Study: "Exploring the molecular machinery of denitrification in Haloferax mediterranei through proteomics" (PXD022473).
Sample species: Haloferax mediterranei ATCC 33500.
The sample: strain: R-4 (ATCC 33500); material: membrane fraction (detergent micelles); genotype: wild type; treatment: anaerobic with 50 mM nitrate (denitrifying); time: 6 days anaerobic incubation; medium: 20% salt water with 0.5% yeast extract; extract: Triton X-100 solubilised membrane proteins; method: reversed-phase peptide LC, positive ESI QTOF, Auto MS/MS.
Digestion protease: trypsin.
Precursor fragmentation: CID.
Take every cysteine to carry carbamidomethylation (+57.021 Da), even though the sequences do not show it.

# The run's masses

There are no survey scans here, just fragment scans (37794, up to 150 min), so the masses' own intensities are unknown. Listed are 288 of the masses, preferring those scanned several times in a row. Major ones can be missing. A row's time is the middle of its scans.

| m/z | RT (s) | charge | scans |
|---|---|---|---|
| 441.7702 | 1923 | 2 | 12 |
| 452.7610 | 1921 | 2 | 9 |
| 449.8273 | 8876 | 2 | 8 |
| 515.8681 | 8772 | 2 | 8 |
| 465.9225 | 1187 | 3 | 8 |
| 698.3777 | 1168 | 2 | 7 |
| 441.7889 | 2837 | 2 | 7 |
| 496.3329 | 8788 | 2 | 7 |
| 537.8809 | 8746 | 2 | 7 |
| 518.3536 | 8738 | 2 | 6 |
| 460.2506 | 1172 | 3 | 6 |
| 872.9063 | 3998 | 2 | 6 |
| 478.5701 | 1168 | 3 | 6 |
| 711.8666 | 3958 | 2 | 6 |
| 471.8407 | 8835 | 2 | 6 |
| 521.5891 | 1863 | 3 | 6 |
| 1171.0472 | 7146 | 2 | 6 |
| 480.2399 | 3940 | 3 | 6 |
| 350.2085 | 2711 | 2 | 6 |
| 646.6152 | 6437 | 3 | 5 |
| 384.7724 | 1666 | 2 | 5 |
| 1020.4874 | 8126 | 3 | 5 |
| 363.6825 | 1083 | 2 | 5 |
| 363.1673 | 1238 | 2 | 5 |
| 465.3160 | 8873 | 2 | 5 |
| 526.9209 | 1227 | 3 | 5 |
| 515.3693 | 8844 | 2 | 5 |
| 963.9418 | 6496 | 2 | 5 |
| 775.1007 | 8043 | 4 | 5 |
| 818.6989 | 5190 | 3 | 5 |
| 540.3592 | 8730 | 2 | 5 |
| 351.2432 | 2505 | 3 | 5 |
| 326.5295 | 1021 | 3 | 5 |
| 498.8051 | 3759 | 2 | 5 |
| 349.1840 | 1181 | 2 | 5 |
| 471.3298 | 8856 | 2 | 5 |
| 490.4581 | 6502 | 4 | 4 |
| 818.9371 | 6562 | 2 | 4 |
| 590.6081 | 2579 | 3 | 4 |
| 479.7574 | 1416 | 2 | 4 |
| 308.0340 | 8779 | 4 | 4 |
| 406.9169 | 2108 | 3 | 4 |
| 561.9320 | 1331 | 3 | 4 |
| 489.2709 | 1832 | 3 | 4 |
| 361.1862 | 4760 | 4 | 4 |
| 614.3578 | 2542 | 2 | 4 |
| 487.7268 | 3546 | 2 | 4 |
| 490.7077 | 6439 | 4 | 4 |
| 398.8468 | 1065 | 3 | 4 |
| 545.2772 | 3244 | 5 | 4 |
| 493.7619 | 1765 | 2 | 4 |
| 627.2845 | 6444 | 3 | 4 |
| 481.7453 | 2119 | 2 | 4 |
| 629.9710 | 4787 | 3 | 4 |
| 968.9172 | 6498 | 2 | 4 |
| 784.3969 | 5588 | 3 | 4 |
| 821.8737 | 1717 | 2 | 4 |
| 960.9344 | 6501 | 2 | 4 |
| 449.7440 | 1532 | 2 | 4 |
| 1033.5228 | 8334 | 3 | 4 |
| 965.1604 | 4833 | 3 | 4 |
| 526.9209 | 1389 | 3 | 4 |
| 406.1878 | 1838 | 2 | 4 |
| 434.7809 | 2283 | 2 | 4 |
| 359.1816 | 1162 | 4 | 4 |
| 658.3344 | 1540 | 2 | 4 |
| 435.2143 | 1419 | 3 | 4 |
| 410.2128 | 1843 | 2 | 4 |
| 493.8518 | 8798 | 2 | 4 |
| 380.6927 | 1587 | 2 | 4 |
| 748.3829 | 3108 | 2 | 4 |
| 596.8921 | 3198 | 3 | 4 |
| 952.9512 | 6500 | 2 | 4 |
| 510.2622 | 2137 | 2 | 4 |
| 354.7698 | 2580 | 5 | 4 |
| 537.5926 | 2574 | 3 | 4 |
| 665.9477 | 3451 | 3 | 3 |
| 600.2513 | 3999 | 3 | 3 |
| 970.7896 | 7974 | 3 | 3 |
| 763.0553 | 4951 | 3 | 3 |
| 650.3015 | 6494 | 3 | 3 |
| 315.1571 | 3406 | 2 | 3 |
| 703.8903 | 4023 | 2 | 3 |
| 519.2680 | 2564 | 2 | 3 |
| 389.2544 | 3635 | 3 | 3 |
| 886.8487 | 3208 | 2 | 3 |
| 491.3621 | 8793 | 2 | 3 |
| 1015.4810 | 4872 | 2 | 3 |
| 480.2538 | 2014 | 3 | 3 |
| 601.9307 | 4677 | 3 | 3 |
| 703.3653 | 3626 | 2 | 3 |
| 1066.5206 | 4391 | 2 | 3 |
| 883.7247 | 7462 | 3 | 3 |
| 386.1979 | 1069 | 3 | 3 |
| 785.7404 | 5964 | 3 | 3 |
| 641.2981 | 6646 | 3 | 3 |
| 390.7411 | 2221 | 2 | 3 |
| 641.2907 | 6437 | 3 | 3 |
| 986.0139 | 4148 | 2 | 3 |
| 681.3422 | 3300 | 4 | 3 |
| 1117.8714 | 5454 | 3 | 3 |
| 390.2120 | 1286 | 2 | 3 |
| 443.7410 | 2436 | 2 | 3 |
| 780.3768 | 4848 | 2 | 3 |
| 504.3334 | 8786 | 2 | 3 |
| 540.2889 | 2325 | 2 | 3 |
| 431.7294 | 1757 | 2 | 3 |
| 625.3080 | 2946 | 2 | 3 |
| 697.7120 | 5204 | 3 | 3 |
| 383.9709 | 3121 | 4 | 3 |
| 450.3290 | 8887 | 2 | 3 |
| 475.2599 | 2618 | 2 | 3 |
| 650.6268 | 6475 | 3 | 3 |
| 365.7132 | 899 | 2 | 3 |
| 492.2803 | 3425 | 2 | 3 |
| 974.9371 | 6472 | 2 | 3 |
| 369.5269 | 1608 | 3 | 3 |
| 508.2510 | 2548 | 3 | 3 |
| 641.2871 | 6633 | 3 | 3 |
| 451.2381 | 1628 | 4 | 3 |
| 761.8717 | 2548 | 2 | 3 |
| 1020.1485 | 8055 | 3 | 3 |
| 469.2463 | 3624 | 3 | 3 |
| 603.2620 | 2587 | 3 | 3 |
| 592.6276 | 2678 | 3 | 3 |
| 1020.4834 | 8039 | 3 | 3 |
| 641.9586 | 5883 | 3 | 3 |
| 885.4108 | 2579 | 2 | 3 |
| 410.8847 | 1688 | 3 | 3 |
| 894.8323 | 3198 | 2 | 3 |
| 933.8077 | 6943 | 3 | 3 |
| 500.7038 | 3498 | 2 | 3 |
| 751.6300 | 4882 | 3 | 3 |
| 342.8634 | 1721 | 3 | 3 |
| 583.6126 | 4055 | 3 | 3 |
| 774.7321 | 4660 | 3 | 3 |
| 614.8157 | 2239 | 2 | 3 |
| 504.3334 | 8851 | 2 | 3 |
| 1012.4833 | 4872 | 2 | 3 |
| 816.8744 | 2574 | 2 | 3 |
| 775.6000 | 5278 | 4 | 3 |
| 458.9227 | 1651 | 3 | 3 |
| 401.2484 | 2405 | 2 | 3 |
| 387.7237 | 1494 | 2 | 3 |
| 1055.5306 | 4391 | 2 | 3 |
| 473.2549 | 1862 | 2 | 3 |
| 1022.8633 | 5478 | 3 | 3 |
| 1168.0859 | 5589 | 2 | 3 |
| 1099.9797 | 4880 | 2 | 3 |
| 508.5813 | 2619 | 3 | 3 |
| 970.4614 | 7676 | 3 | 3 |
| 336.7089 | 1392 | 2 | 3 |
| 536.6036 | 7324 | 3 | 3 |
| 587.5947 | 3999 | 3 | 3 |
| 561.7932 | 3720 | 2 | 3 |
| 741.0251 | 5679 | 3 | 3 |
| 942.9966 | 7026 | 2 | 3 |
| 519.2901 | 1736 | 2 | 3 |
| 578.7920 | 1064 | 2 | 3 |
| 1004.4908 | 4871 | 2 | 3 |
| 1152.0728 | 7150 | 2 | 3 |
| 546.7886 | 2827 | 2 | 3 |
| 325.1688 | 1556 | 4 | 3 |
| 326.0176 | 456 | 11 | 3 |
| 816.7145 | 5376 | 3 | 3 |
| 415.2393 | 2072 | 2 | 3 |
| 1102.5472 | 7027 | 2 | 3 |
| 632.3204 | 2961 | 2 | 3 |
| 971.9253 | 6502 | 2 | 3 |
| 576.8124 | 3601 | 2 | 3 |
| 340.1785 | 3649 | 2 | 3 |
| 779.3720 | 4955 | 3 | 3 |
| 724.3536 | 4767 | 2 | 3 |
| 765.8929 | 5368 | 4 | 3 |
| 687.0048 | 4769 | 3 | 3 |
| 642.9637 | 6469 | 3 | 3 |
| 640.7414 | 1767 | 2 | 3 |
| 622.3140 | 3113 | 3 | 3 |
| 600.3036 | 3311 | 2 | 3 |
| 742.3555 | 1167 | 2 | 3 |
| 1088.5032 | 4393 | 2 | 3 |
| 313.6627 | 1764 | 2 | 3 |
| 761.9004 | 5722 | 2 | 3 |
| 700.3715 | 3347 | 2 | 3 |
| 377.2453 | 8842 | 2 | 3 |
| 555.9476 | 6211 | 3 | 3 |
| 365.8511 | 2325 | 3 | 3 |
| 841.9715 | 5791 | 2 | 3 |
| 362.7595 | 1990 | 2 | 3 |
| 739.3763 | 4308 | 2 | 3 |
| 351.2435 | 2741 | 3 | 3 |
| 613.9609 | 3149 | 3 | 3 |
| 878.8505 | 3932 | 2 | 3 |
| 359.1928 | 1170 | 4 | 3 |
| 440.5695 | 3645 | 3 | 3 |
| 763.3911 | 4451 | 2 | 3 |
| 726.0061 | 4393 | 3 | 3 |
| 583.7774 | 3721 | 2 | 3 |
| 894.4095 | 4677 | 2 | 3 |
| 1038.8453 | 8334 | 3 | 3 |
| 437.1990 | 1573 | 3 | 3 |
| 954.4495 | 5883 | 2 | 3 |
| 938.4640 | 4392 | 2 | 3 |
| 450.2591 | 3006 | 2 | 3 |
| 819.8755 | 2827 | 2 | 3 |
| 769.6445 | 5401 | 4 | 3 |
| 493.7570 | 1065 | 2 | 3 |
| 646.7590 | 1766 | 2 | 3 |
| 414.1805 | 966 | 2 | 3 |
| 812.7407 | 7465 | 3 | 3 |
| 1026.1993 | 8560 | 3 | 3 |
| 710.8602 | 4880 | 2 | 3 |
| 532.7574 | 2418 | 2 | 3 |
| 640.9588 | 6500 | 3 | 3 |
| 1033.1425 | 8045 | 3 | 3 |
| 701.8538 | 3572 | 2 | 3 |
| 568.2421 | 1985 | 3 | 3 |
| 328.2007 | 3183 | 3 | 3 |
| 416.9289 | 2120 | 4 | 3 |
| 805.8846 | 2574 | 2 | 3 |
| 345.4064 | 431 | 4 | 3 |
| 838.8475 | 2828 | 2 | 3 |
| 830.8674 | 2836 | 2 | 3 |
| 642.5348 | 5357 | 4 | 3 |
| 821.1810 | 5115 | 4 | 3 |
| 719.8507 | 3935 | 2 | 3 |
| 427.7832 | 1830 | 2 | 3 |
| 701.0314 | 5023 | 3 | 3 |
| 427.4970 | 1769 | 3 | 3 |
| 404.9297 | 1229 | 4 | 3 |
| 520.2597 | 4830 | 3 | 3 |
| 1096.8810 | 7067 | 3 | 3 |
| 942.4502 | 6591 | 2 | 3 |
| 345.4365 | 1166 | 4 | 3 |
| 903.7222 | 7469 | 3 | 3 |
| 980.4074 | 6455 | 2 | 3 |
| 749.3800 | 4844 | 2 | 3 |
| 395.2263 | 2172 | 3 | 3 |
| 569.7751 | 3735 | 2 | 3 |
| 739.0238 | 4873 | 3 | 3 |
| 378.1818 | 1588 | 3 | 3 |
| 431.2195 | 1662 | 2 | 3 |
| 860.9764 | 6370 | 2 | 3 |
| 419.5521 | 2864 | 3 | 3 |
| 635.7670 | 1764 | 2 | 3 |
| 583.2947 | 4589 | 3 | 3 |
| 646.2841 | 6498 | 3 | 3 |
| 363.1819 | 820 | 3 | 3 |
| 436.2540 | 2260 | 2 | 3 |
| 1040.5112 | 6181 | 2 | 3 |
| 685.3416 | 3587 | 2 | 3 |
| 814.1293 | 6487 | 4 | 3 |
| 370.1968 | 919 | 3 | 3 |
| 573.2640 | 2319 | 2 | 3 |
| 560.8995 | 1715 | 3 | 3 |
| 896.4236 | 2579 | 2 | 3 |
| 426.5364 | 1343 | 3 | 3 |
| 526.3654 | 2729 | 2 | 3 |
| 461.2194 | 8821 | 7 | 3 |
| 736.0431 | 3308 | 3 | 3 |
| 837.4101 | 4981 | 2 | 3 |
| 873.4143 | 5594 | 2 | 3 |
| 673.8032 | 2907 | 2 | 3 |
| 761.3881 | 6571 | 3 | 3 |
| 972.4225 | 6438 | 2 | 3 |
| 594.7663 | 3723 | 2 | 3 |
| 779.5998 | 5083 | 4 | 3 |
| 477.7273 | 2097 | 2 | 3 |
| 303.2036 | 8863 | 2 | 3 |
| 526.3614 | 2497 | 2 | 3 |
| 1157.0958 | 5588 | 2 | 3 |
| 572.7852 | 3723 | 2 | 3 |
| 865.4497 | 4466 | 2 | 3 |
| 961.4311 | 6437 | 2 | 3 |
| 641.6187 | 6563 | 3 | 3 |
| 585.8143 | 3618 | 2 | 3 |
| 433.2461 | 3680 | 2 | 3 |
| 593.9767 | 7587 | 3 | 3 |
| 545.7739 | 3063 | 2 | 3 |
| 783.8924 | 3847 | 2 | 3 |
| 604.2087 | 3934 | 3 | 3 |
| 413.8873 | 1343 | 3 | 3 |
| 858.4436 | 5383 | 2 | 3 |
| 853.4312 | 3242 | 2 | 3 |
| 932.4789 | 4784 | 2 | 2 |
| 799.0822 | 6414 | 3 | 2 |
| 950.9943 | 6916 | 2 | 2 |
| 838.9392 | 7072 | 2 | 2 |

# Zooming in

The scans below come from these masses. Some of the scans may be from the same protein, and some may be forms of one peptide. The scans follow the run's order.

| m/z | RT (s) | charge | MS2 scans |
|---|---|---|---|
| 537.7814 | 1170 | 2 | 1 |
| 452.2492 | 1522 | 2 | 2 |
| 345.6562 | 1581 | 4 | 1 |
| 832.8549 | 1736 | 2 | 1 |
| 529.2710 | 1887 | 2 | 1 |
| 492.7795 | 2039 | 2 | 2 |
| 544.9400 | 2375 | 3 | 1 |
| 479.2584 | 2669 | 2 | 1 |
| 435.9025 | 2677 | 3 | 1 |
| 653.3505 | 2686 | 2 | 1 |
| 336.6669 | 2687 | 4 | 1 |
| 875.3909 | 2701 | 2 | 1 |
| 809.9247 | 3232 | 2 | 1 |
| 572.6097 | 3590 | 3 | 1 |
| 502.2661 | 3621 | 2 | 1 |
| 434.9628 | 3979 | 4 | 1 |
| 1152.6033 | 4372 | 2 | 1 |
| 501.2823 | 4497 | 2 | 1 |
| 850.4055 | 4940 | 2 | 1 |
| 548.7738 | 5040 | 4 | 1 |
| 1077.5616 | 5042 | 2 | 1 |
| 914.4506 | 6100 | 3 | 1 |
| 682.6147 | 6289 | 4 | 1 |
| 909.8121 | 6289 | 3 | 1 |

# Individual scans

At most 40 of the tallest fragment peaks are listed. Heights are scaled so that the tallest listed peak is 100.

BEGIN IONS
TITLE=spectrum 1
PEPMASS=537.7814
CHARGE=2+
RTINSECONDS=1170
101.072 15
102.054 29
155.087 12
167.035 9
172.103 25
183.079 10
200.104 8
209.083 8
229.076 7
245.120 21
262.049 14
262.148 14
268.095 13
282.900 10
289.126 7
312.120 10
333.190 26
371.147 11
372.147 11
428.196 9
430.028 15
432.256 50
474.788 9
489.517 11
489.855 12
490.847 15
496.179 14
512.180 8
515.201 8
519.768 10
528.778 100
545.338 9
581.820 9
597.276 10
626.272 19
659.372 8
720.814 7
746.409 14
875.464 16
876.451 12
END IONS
Fragment matches: 262.148: y2 | 333.190: y3 | 432.256: y4 | 545.338: y5 | 659.372: y6 | 746.409: y7 | 875.464: y8 | 200.104: b2 | 245.120: y2-NH3 | 183.079: b2-NH3 | 312.120: b3-NH3 | 626.272: b6-NH3 | 101.072: a1 | 528.778: parent-H2O 2+ | 102.054: imm E
Best hit: QAESNIVASR
Reliability: high
Source protein: PGF-CTERM sorting domain-containing protein (HFX_2555, I3R7M6)

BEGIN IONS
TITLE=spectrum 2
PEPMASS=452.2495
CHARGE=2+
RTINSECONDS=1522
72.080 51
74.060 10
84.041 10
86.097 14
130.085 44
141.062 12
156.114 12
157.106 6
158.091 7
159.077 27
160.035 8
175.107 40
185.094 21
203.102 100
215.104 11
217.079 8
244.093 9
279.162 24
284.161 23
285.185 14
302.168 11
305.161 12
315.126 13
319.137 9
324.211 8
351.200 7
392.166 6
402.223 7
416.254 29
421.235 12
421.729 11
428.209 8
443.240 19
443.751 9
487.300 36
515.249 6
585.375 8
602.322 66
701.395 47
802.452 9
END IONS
Fragment matches: 416.254: y4 | 487.300: y5 | 602.322: y6 | 701.395: y7 | 351.200: y7 2+ | 802.452: y8 | 203.102: b2 | 302.168: b3 | 158.091: y1-NH3 | 185.094: b2-H2O | 284.161: b3-H2O | 74.060: a1 | 175.107: a2 | 443.240: parent-H2O 2+ | 215.104: int VD | 244.093: int DAG | 72.080: imm V | 86.097: imm L/I
Best hit: TTVDAGAIR
Reliability: high
Source protein: PGF-CTERM sorting domain-containing protein (HFX_2555, I3R7M6)

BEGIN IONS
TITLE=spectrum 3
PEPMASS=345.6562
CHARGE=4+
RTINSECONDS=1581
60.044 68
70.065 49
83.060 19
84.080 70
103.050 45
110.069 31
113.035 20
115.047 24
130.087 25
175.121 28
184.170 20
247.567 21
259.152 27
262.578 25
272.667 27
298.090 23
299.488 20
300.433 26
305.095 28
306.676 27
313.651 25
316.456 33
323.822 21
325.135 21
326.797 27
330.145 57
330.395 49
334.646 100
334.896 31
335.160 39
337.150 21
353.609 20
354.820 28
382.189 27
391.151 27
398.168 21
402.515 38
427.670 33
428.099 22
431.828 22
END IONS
Fragment matches: no ion series assigned
Best hit: unassigned

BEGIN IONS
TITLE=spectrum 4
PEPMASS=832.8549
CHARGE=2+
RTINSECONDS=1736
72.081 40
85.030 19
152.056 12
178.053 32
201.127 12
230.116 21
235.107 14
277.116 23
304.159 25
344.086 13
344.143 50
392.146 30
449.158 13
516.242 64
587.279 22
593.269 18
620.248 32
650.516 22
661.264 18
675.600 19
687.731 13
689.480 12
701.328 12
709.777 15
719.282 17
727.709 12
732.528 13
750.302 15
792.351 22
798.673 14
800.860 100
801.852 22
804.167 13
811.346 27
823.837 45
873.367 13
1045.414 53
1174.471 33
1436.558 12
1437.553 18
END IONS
Fragment matches: 304.159: y2 | 516.242: y4 | 587.279: y5 | 701.328: y7 | 873.367: y9 | 1045.414: y11 | 1174.471: y12 | 661.264: y13 2+ | 1436.558: y14 | 344.143: b3 | 620.248: b5 | 709.777: y14-H2O 2+ | 201.127: a2 | 823.837: parent-H2O 2+ | 277.116: int FE | 392.146: int EDF | 72.081: imm V | 1437.553: y14 13C
Best hit: VEDFEN(deam)GGDGGAPDER
Reliability: medium
Source protein: PGF-CTERM sorting domain-containing protein (HFX_2555, I3R7M6), if the peptide is right

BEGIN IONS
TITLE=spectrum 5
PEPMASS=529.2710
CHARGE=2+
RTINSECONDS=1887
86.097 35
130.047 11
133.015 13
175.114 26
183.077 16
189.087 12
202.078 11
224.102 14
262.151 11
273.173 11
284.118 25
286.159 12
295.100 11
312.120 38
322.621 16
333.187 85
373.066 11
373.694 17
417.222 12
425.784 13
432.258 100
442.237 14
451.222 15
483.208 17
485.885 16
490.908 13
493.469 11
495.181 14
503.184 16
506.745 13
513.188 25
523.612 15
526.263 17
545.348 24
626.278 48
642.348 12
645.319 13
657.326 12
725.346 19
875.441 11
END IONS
Relative to scan 1, the neutral mass is about 17.02 Da lighter. Recurring here: scan 1's y2, y3, y4 and y5. Moved by the same mass: that scan's b2 to 183.077.
Fragment matches: 262.151: y2 | 333.187: y3 | 432.258: y4 | 545.348: y5 | 273.173: y5 2+ | 875.441: y8 | 183.077: b2 | 312.120: b3 | 513.188: b5 | 626.278: b6 | 725.346: b7 | 642.348: y6-NH3 | 495.181: b5-H2O | 86.097: imm L/I
Best hit: (pyro)-QAESNIVASR
Reliability: high
Source protein: PGF-CTERM sorting domain-containing protein (HFX_2555, I3R7M6)

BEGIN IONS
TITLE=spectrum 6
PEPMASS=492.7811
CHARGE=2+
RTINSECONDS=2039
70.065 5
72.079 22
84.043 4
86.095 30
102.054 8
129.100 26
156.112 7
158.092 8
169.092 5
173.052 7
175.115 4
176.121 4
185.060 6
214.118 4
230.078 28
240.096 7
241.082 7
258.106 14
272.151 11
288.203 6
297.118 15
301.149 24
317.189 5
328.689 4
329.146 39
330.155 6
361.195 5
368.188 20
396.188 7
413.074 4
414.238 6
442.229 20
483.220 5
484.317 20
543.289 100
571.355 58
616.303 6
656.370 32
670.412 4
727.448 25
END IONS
Fragment matches: 175.115: y1 | 288.203: y2 | 484.317: y4 | 571.355: y5 | 670.412: y6 | 727.448: y7 | 258.106: b2 | 158.092: y1-NH3 | 240.096: b2-H2O | 241.082: b2-NH3 | 297.118: b3-H2O | 396.188: b4-H2O | 483.220: b5-H2O | 102.054: a1 | 70.065: imm P | 72.079: imm V | 84.043: imm E-H2O | 86.095: imm L/I
Best hit: EQGVSPVLR
Reliability: high
Source protein: Large ribosomal subunit protein uL30 (rpl30P, I3R7N8)

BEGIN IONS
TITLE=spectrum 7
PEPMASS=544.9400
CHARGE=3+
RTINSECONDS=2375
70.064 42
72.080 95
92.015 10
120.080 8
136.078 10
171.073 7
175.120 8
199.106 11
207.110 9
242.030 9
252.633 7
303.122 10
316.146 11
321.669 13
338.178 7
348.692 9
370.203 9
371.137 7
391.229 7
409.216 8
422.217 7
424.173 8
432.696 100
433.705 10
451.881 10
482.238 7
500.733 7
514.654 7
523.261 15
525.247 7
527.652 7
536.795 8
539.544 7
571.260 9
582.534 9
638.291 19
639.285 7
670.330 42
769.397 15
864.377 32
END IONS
Fragment matches: 175.120: y1 | 338.178: y2 | 409.216: y3 | 638.291: y5 | 864.377: y7 | 432.696: y7 2+ | 482.238: y8 2+ | 422.217: b4 | 523.261: b5 | 670.330: b6 | 769.397: b7 | 70.064: imm P | 72.080: imm V | 120.080: imm F | 136.078: imm Y
Best hit: VNHATFVPENDAYR
Reliability: fairly high
Source protein: Large ribosomal subunit protein uL30 (rpl30P, I3R7N8)

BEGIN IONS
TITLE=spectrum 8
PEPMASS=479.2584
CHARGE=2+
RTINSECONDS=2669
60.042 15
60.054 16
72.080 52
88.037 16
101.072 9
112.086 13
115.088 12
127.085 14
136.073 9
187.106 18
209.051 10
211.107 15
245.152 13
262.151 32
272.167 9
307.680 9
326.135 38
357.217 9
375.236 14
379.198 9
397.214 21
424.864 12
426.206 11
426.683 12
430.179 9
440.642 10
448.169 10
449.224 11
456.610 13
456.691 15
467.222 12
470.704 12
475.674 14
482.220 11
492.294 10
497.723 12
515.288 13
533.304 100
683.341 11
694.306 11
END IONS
Fragment matches: 262.151: y2 | 375.236: y3 | 533.304: y5 | 211.107: b2 | 326.135: b3 | 482.220: b5 | 515.288: y5-H2O | 72.080: imm V | 101.072: imm Q | 112.086: imm R-NH3
Best hit: (pyro)-QVDVGTISR
Reliability: high
Source protein: PGF-CTERM sorting domain-containing protein (HFX_2555, I3R7M6)

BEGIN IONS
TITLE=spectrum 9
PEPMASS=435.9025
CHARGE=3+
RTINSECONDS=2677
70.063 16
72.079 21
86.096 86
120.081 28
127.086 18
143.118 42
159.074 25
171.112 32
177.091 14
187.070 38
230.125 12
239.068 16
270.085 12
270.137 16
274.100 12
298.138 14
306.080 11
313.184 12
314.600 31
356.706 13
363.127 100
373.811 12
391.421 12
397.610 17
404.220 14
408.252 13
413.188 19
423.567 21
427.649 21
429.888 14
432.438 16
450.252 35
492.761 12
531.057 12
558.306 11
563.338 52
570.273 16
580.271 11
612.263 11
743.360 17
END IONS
Fragment matches: 450.252: y4 | 563.338: y5 | 171.112: b2 | 743.360: b8 | 612.263: b7-H2O | 143.118: a2 | 72.079: imm V | 86.096: imm L/I
Best hit: AVDAESGLLTTTK
Reliability: fairly high
Source protein: PGF-CTERM sorting domain-containing protein (HFX_2555, I3R7M6)

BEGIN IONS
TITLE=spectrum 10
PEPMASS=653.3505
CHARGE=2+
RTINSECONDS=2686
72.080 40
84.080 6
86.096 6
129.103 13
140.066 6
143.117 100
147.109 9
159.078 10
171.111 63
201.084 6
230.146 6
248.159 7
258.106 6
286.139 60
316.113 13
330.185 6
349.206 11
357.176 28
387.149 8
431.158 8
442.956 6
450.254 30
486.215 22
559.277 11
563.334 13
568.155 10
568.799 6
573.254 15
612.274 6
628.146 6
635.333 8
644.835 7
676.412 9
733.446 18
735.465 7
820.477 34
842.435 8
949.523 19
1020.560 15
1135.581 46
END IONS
Same neutral mass as scan 9, in a different charge state and at about the same time. Recurring here: that scan's b2, y4 and y5.
Fragment matches: 248.159: y2 | 349.206: y3 | 450.254: y4 | 563.334: y5 | 676.412: y6 | 733.446: y7 | 820.477: y8 | 949.523: y9 | 1020.560: y10 | 1135.581: y11 | 171.111: b2 | 286.139: b3 | 357.176: b4 | 486.215: b5 | 573.254: b6 | 129.103: y1-H2O | 230.146: y2-H2O | 612.274: b7-H2O | 143.117: a2 | 644.835: parent-NH3 2+ | 201.084: int AE | 316.113: int DAE | 72.080: imm V | 84.080: imm K-NH3 | 86.096: imm L/I
Best hit: AVDAESGLLTTTK
Reliability: high
Source protein: PGF-CTERM sorting domain-containing protein (HFX_2555, I3R7M6)

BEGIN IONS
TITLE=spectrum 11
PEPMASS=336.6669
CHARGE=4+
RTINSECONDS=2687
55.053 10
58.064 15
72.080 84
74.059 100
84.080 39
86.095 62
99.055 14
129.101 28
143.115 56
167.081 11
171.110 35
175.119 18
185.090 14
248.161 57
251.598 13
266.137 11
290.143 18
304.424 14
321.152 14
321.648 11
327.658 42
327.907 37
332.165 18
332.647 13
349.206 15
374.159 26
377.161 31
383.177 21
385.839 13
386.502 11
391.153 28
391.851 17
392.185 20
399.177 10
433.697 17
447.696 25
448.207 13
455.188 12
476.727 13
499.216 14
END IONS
Fragment matches: no ion series assigned
Best hit: none found

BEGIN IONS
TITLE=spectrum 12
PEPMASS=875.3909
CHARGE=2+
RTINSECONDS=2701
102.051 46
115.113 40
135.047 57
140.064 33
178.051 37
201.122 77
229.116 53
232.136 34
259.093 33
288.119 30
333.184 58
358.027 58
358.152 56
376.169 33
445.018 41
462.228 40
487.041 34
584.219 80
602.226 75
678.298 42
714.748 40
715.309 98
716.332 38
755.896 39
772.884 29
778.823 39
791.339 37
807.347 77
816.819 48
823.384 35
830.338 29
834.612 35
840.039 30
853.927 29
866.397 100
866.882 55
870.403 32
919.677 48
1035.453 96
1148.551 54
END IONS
Fragment matches: 232.136: y2 | 333.184: y3 | 462.228: y4 | 678.298: y6 | 807.347: y7 | 1035.453: y9 | 1148.551: y10 | 229.116: b2 | 358.152: b3 | 602.226: b5 | 715.309: b6 | 830.338: b7 | 584.219: b5-H2O | 201.122: a2 | 866.882: parent-NH3 2+ | 259.093: int EE | 288.119: int ETG
Best hit: VEEEDLDLESEETGR
Reliability: high
Source protein: DUF2150 family protein (HFX_2422, I3R797)

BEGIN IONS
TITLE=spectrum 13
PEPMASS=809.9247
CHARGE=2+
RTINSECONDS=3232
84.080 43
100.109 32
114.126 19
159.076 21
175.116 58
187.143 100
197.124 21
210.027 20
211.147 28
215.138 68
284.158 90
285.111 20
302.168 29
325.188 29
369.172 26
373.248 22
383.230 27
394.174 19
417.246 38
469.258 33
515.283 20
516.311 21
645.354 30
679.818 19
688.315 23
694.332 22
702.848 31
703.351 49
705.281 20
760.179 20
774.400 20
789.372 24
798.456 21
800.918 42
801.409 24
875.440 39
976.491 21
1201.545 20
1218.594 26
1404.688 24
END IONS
Fragment matches: 175.116: y1 | 417.246: y3 | 516.311: y4 | 645.354: y5 | 774.400: y6 | 875.440: y7 | 976.491: y8 | 1218.594: y10 | 1404.688: y12 | 702.848: y12 2+ | 215.138: b2 | 302.168: b3 | 515.283: b5 | 694.332: y12-NH3 2+ | 284.158: b3-H2O | 383.230: b4-H2O | 187.143: a2 | 800.918: parent-H2O 2+ | 801.409: parent-NH3 2+ | 703.351: y12 2+ 13C
Best hit: TISVNQTTEEVELR
Reliability: high
Source protein: PGF-CTERM sorting domain-containing protein (HFX_2555, I3R7M6)

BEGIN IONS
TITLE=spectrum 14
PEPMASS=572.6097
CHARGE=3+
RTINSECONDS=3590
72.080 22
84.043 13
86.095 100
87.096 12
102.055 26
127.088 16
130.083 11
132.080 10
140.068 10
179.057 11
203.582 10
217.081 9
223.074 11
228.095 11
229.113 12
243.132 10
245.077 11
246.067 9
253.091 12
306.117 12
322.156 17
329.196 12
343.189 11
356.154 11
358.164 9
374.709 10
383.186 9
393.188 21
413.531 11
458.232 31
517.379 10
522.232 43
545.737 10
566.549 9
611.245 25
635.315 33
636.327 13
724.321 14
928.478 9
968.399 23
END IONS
Fragment matches: 322.156: y2 | 393.188: y3 | 522.232: y4 | 635.315: y5 | 374.709: y6 2+ | 253.091: b2 | 611.245: b5 | 724.321: b6 | 968.399: b8 | 458.232: y4-CH4SO | 217.081: int DT | 243.132: int EL | 245.077: int DE | 84.043: imm E-H2O | 86.095: imm L/I | 102.055: imm E
Best hit: HDTEQIDELLEAM(ox)R
Reliability: fairly high
Source protein: Large ribosomal subunit protein uL30 (rpl30P, I3R7N8)

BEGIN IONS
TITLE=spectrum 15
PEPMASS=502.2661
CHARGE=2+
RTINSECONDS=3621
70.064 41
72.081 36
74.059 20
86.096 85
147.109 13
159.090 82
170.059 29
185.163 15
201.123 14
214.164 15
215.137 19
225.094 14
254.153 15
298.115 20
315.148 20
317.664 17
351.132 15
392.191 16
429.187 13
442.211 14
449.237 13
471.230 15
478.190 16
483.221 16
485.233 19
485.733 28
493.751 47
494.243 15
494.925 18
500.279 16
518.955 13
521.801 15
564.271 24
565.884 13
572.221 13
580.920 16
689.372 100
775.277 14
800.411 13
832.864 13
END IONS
Fragment matches: 689.372: y5 | 315.148: b2 | 429.187: b3 | 800.411: y6-NH3 | 298.115: b2-NH3 | 493.751: parent-NH3 2+ | 215.137: int LT | 74.059: imm T | 86.096: imm L/I | 159.090: imm W
Best hit: WQNWLTR
Reliability: medium
Source protein: DUF2150 family protein (HFX_2422, I3R797), if the peptide is right

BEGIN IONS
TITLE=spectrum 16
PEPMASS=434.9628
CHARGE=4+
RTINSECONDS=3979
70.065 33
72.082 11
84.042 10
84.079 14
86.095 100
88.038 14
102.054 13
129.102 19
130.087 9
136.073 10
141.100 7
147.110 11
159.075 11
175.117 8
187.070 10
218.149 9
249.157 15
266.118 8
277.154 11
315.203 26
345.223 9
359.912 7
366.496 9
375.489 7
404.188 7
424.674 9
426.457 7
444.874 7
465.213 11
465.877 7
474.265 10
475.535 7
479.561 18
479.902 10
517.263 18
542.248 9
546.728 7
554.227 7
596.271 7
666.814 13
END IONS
Fragment matches: no ion series assigned
Best hit: unidentified

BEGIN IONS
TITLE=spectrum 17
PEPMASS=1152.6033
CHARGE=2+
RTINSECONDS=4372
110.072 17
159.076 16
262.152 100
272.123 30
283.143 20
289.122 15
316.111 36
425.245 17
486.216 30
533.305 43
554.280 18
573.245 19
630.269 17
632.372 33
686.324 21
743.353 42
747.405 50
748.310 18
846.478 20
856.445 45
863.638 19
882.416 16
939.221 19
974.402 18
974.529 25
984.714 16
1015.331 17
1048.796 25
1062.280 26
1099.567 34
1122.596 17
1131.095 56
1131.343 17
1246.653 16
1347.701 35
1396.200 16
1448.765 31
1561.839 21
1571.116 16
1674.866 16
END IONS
Against scan 10, the neutral mass is about 998.51 Da heavier. The peaks in common include scan 10's b5 and b6. Moved by the same mass: that scan's y2 to 1246.653 (y11 here), y3 to 1347.701 (y12 here), y4 to 1448.765 (y13 here), y5 to 1561.839 (y14 here).
Fragment matches: 262.152: y2 | 533.305: y5 | 632.372: y6 | 747.405: y7 | 846.478: y8 | 974.529: y9 | 1246.653: y11 | 1347.701: y12 | 1448.765: y13 | 1561.839: y14 | 486.216: b5 | 573.245: b6 | 630.269: b7 | 743.353: b8 | 856.445: b9 | 159.076: int GT | 272.123: int DVG | 316.111: int DAE
Best hit: AVDAESGLLTTTK(carb)QVDVGTISR
Reliability: fairly high
Source protein: PGF-CTERM sorting domain-containing protein (HFX_2555, I3R7M6)

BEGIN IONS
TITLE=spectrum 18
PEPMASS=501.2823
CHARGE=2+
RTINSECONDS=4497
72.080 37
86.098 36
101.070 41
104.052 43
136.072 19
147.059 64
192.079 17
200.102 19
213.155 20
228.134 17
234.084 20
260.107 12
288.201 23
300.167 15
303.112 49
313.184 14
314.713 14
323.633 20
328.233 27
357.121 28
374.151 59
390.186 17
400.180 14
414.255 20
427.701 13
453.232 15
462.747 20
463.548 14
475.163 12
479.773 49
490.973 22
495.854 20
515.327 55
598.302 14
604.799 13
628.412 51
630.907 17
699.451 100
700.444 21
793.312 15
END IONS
Fragment matches: 288.201: y2 | 515.327: y4 | 628.412: y5 | 314.713: y5 2+ | 699.451: y6 | 414.255: y7 2+ | 303.112: b2 | 374.151: b3 | 357.121: b3-NH3 | 147.059: a1 | 200.102: int QA | 228.134: int VQ | 313.184: int QAI | 72.080: imm V | 86.098: imm L/I | 101.070: imm Q | 104.052: imm M
Best hit: (carb)-MQAIVQLR
Reliability: fairly high
Source protein: Large ribosomal subunit protein uL30 (rpl30P, I3R7N8)

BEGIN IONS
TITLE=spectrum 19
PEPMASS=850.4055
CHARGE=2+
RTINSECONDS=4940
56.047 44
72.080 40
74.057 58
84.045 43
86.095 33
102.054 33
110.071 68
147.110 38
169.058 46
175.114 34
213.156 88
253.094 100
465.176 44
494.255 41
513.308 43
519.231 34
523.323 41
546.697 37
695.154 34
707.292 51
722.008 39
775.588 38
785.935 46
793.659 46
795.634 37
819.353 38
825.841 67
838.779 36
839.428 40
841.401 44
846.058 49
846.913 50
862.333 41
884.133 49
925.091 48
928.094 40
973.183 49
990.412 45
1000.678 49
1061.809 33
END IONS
Fragment matches: 253.094: b2 | 465.176: b4-H2O | 707.292: b6-NH3 | 841.401: parent-H2O 2+ | 84.045: imm E-H2O | 86.095: imm L/I | 102.054: imm E | 110.071: imm H
Best hit: HDTEQIDELLEAMR
Reliability: low
Source protein: Large ribosomal subunit protein uL30 (rpl30P, I3R7N8), if the peptide is right

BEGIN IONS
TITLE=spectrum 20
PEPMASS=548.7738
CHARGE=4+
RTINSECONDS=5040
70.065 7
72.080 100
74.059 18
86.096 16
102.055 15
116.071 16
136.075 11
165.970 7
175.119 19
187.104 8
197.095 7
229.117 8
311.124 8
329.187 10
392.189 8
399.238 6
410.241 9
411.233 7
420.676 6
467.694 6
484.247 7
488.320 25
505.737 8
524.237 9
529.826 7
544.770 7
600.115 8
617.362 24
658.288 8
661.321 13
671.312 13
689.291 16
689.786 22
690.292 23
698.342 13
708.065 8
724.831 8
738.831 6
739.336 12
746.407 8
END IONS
Fragment matches: 175.119: y1 | 488.320: y4 | 617.362: y5 | 698.342: y19 3+ | 392.189: b7 2+ | 689.291: b13 2+ | 738.831: b14 2+ | 197.095: b2-NH3 | 229.117: int VE | 70.065: imm P | 72.080: imm V | 74.059: imm T | 86.096: imm L/I | 102.055: imm E
Best hit: VNDFVAHGTPSVDVVETLVR, carrying a calcium ion in place of two protons (+37.947 Da) at an undetermined site
Reliability: low
Source protein: Large ribosomal subunit protein uL30 (rpl30P, I3R7N8), if the peptide is right

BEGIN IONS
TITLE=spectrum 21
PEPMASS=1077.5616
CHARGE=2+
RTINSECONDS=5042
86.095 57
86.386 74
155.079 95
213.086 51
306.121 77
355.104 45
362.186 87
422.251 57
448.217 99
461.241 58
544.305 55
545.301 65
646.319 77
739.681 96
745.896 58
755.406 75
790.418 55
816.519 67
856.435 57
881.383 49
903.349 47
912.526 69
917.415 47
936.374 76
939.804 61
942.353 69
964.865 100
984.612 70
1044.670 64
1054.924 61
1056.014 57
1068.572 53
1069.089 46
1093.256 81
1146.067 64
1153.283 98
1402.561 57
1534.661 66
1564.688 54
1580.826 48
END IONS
Fragment matches: 790.418: y15 2+ | 646.319: b6 | 912.526: y8-H2O | 745.896: y14-H2O 2+ | 1068.572: parent-H2O 2+ | 86.095: imm L/I
Best hit: VNDFVAHGTPSVDVVETLVR
Reliability: low
Source protein: Large ribosomal subunit protein uL30 (rpl30P, I3R7N8), if the peptide is right

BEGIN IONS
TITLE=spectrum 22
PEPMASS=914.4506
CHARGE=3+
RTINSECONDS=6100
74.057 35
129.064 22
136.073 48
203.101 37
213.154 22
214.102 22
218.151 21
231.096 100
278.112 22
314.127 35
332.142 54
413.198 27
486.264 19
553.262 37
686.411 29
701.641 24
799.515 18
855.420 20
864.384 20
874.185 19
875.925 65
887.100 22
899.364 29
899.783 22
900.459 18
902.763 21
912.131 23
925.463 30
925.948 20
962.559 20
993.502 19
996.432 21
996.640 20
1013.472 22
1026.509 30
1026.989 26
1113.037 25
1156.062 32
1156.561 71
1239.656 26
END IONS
Fragment matches: 686.411: y6 | 799.515: y7 | 962.559: y8 | 1239.656: y10 | 875.925: y14 2+ | 925.463: y15 2+ | 1026.509: y17 2+ | 1156.062: y20 2+ | 231.096: b2 | 332.142: b3 | 413.198: b4-H2O | 203.101: a2 | 278.112: int YN | 136.073: imm Y | 1156.561: y20 2+ 13C
Best hit: TETVSATTTVPNDYNYYIDAVLLR with a sodium ion in place of a proton (+21.982 Da); the site is not settled
Reliability: low
Source protein: PGF-CTERM sorting domain-containing protein (HFX_2555, I3R7M6), if the peptide is right

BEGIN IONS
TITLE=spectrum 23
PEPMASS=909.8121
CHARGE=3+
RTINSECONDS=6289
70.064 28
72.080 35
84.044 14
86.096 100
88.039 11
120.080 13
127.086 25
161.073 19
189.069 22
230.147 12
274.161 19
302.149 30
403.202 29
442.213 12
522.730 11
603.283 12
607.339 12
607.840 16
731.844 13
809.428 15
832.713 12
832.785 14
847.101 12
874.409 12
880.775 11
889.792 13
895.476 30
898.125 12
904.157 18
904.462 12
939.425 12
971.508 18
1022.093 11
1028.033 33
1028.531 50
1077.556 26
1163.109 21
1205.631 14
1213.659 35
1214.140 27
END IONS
Fragment matches: 1213.659: y11 | 607.339: y11 2+ | 1028.033: y19 2+ | 1077.556: y20 2+ | 1163.109: y21 2+ | 809.428: y22 3+ | 189.069: b2 | 302.149: b3 | 403.202: b4 | 161.073: a2 | 274.161: a3 | 70.064: imm P | 72.080: imm V | 84.044: imm E-H2O | 86.096: imm L/I | 88.039: imm D | 120.080: imm F | 607.840: y11 2+ 13C | 1028.531: y19 2+ 13C
Best hit: GMITK(carb)VNDFVAHGTPSVDVVETLVR
Reliability: low
Source protein: Large ribosomal subunit protein uL30 (rpl30P, I3R7N8), if the peptide is right

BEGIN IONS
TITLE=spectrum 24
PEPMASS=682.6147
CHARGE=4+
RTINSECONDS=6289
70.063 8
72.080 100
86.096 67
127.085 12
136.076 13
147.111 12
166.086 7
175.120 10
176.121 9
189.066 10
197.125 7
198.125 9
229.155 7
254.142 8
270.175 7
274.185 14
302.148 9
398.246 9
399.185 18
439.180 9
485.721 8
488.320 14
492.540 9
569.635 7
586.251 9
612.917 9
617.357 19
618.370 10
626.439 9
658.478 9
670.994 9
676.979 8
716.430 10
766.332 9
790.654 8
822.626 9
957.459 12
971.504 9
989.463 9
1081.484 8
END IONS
Fragment matches: 175.120: y1 | 274.185: y2 | 488.320: y4 | 617.357: y5 | 716.430: y6 | 189.066: b2 | 302.148: b3 | 399.185: int PSVD | 70.063: imm P | 72.080: imm V | 86.096: imm L/I
Best hit: GMITK(carb)VNDFVAHGTPSVDVVETLVR
Reliability: very low
Source protein: Large ribosomal subunit protein uL30 (rpl30P, I3R7N8), if the peptide is right

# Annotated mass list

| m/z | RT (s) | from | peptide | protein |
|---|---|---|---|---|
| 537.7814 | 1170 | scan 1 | QAESNIVASR | PGF-CTERM sorting domain-containing protein (I3R7M6) |
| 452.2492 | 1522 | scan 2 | TTVDAGAIR | PGF-CTERM sorting domain-containing protein (I3R7M6) |
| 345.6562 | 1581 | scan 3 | not assigned | - |
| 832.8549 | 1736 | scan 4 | VEDFEN(deam)GGDGGAPDER (uncertain) | PGF-CTERM sorting domain-containing protein (I3R7M6), if the peptide is right |
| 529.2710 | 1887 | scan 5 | (pyro)-QAESNIVASR | PGF-CTERM sorting domain-containing protein (I3R7M6) |
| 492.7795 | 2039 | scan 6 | EQGVSPVLR | rpl30P |
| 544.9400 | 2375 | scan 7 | VNHATFVPENDAYR | rpl30P |
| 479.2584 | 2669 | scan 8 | (pyro)-QVDVGTISR | PGF-CTERM sorting domain-containing protein (I3R7M6) |
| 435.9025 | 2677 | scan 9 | AVDAESGLLTTTK | PGF-CTERM sorting domain-containing protein (I3R7M6) |
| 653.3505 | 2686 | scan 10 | AVDAESGLLTTTK | PGF-CTERM sorting domain-containing protein (I3R7M6) |
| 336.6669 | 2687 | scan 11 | not assigned | - |
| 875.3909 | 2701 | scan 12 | VEEEDLDLESEETGR | DUF2150 family protein (I3R797) |
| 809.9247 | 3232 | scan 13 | TISVNQTTEEVELR | PGF-CTERM sorting domain-containing protein (I3R7M6) |
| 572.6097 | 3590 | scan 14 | HDTEQIDELLEAM(ox)R | rpl30P |
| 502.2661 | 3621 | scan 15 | WQNWLTR (uncertain) | DUF2150 family protein (I3R797), if the peptide is right |
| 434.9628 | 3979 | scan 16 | not assigned | - |
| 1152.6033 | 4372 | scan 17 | AVDAESGLLTTTK(carb)QVDVGTISR | PGF-CTERM sorting domain-containing protein (I3R7M6) |
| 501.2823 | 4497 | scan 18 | (carb)-MQAIVQLR | rpl30P |
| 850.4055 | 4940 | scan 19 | HDTEQIDELLEAMR (uncertain) | rpl30P, if the peptide is right |
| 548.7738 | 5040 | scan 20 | VNDFVAHGTPSVDVVETLVR + a calcium ion in place of two protons (+37.947 Da) (site open) (only a guess) | rpl30P, if the peptide is right |
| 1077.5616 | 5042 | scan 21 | VNDFVAHGTPSVDVVETLVR (uncertain) | rpl30P, if the peptide is right |
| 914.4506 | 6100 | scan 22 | TETVSATTTVPNDYNYYIDAVLLR with a sodium ion in place of a proton (+21.982 Da); the site is not settled (only a guess) | PGF-CTERM sorting domain-containing protein (I3R7M6), if the peptide is right |
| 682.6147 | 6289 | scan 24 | GMITK(carb)VNDFVAHGTPSVDVVETLVR (only a guess) | rpl30P, if the peptide is right |
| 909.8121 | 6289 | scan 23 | GMITK(carb)VNDFVAHGTPSVDVVETLVR (only a guess) | rpl30P, if the peptide is right |

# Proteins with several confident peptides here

- Scans 1, 2, 5, 8, 9, 10, 13 and 17: 6 peptides of PGF-CTERM sorting domain-containing protein (HFX_2555, I3R7M6). These scans cover residues 84-105, 208-226 and 272-285 of its 336 residues. Scans 4 and 22 may belong here too.
- Scans 6, 7, 14 and 18: 4 peptides of Large ribosomal subunit protein uL30 (rpl30P, I3R7N8). These scans cover residues 1-8, 29-42, 109-117 and 141-154 of its 154 residues. Scans 19, 20, 21, 23 and 24 may belong here too.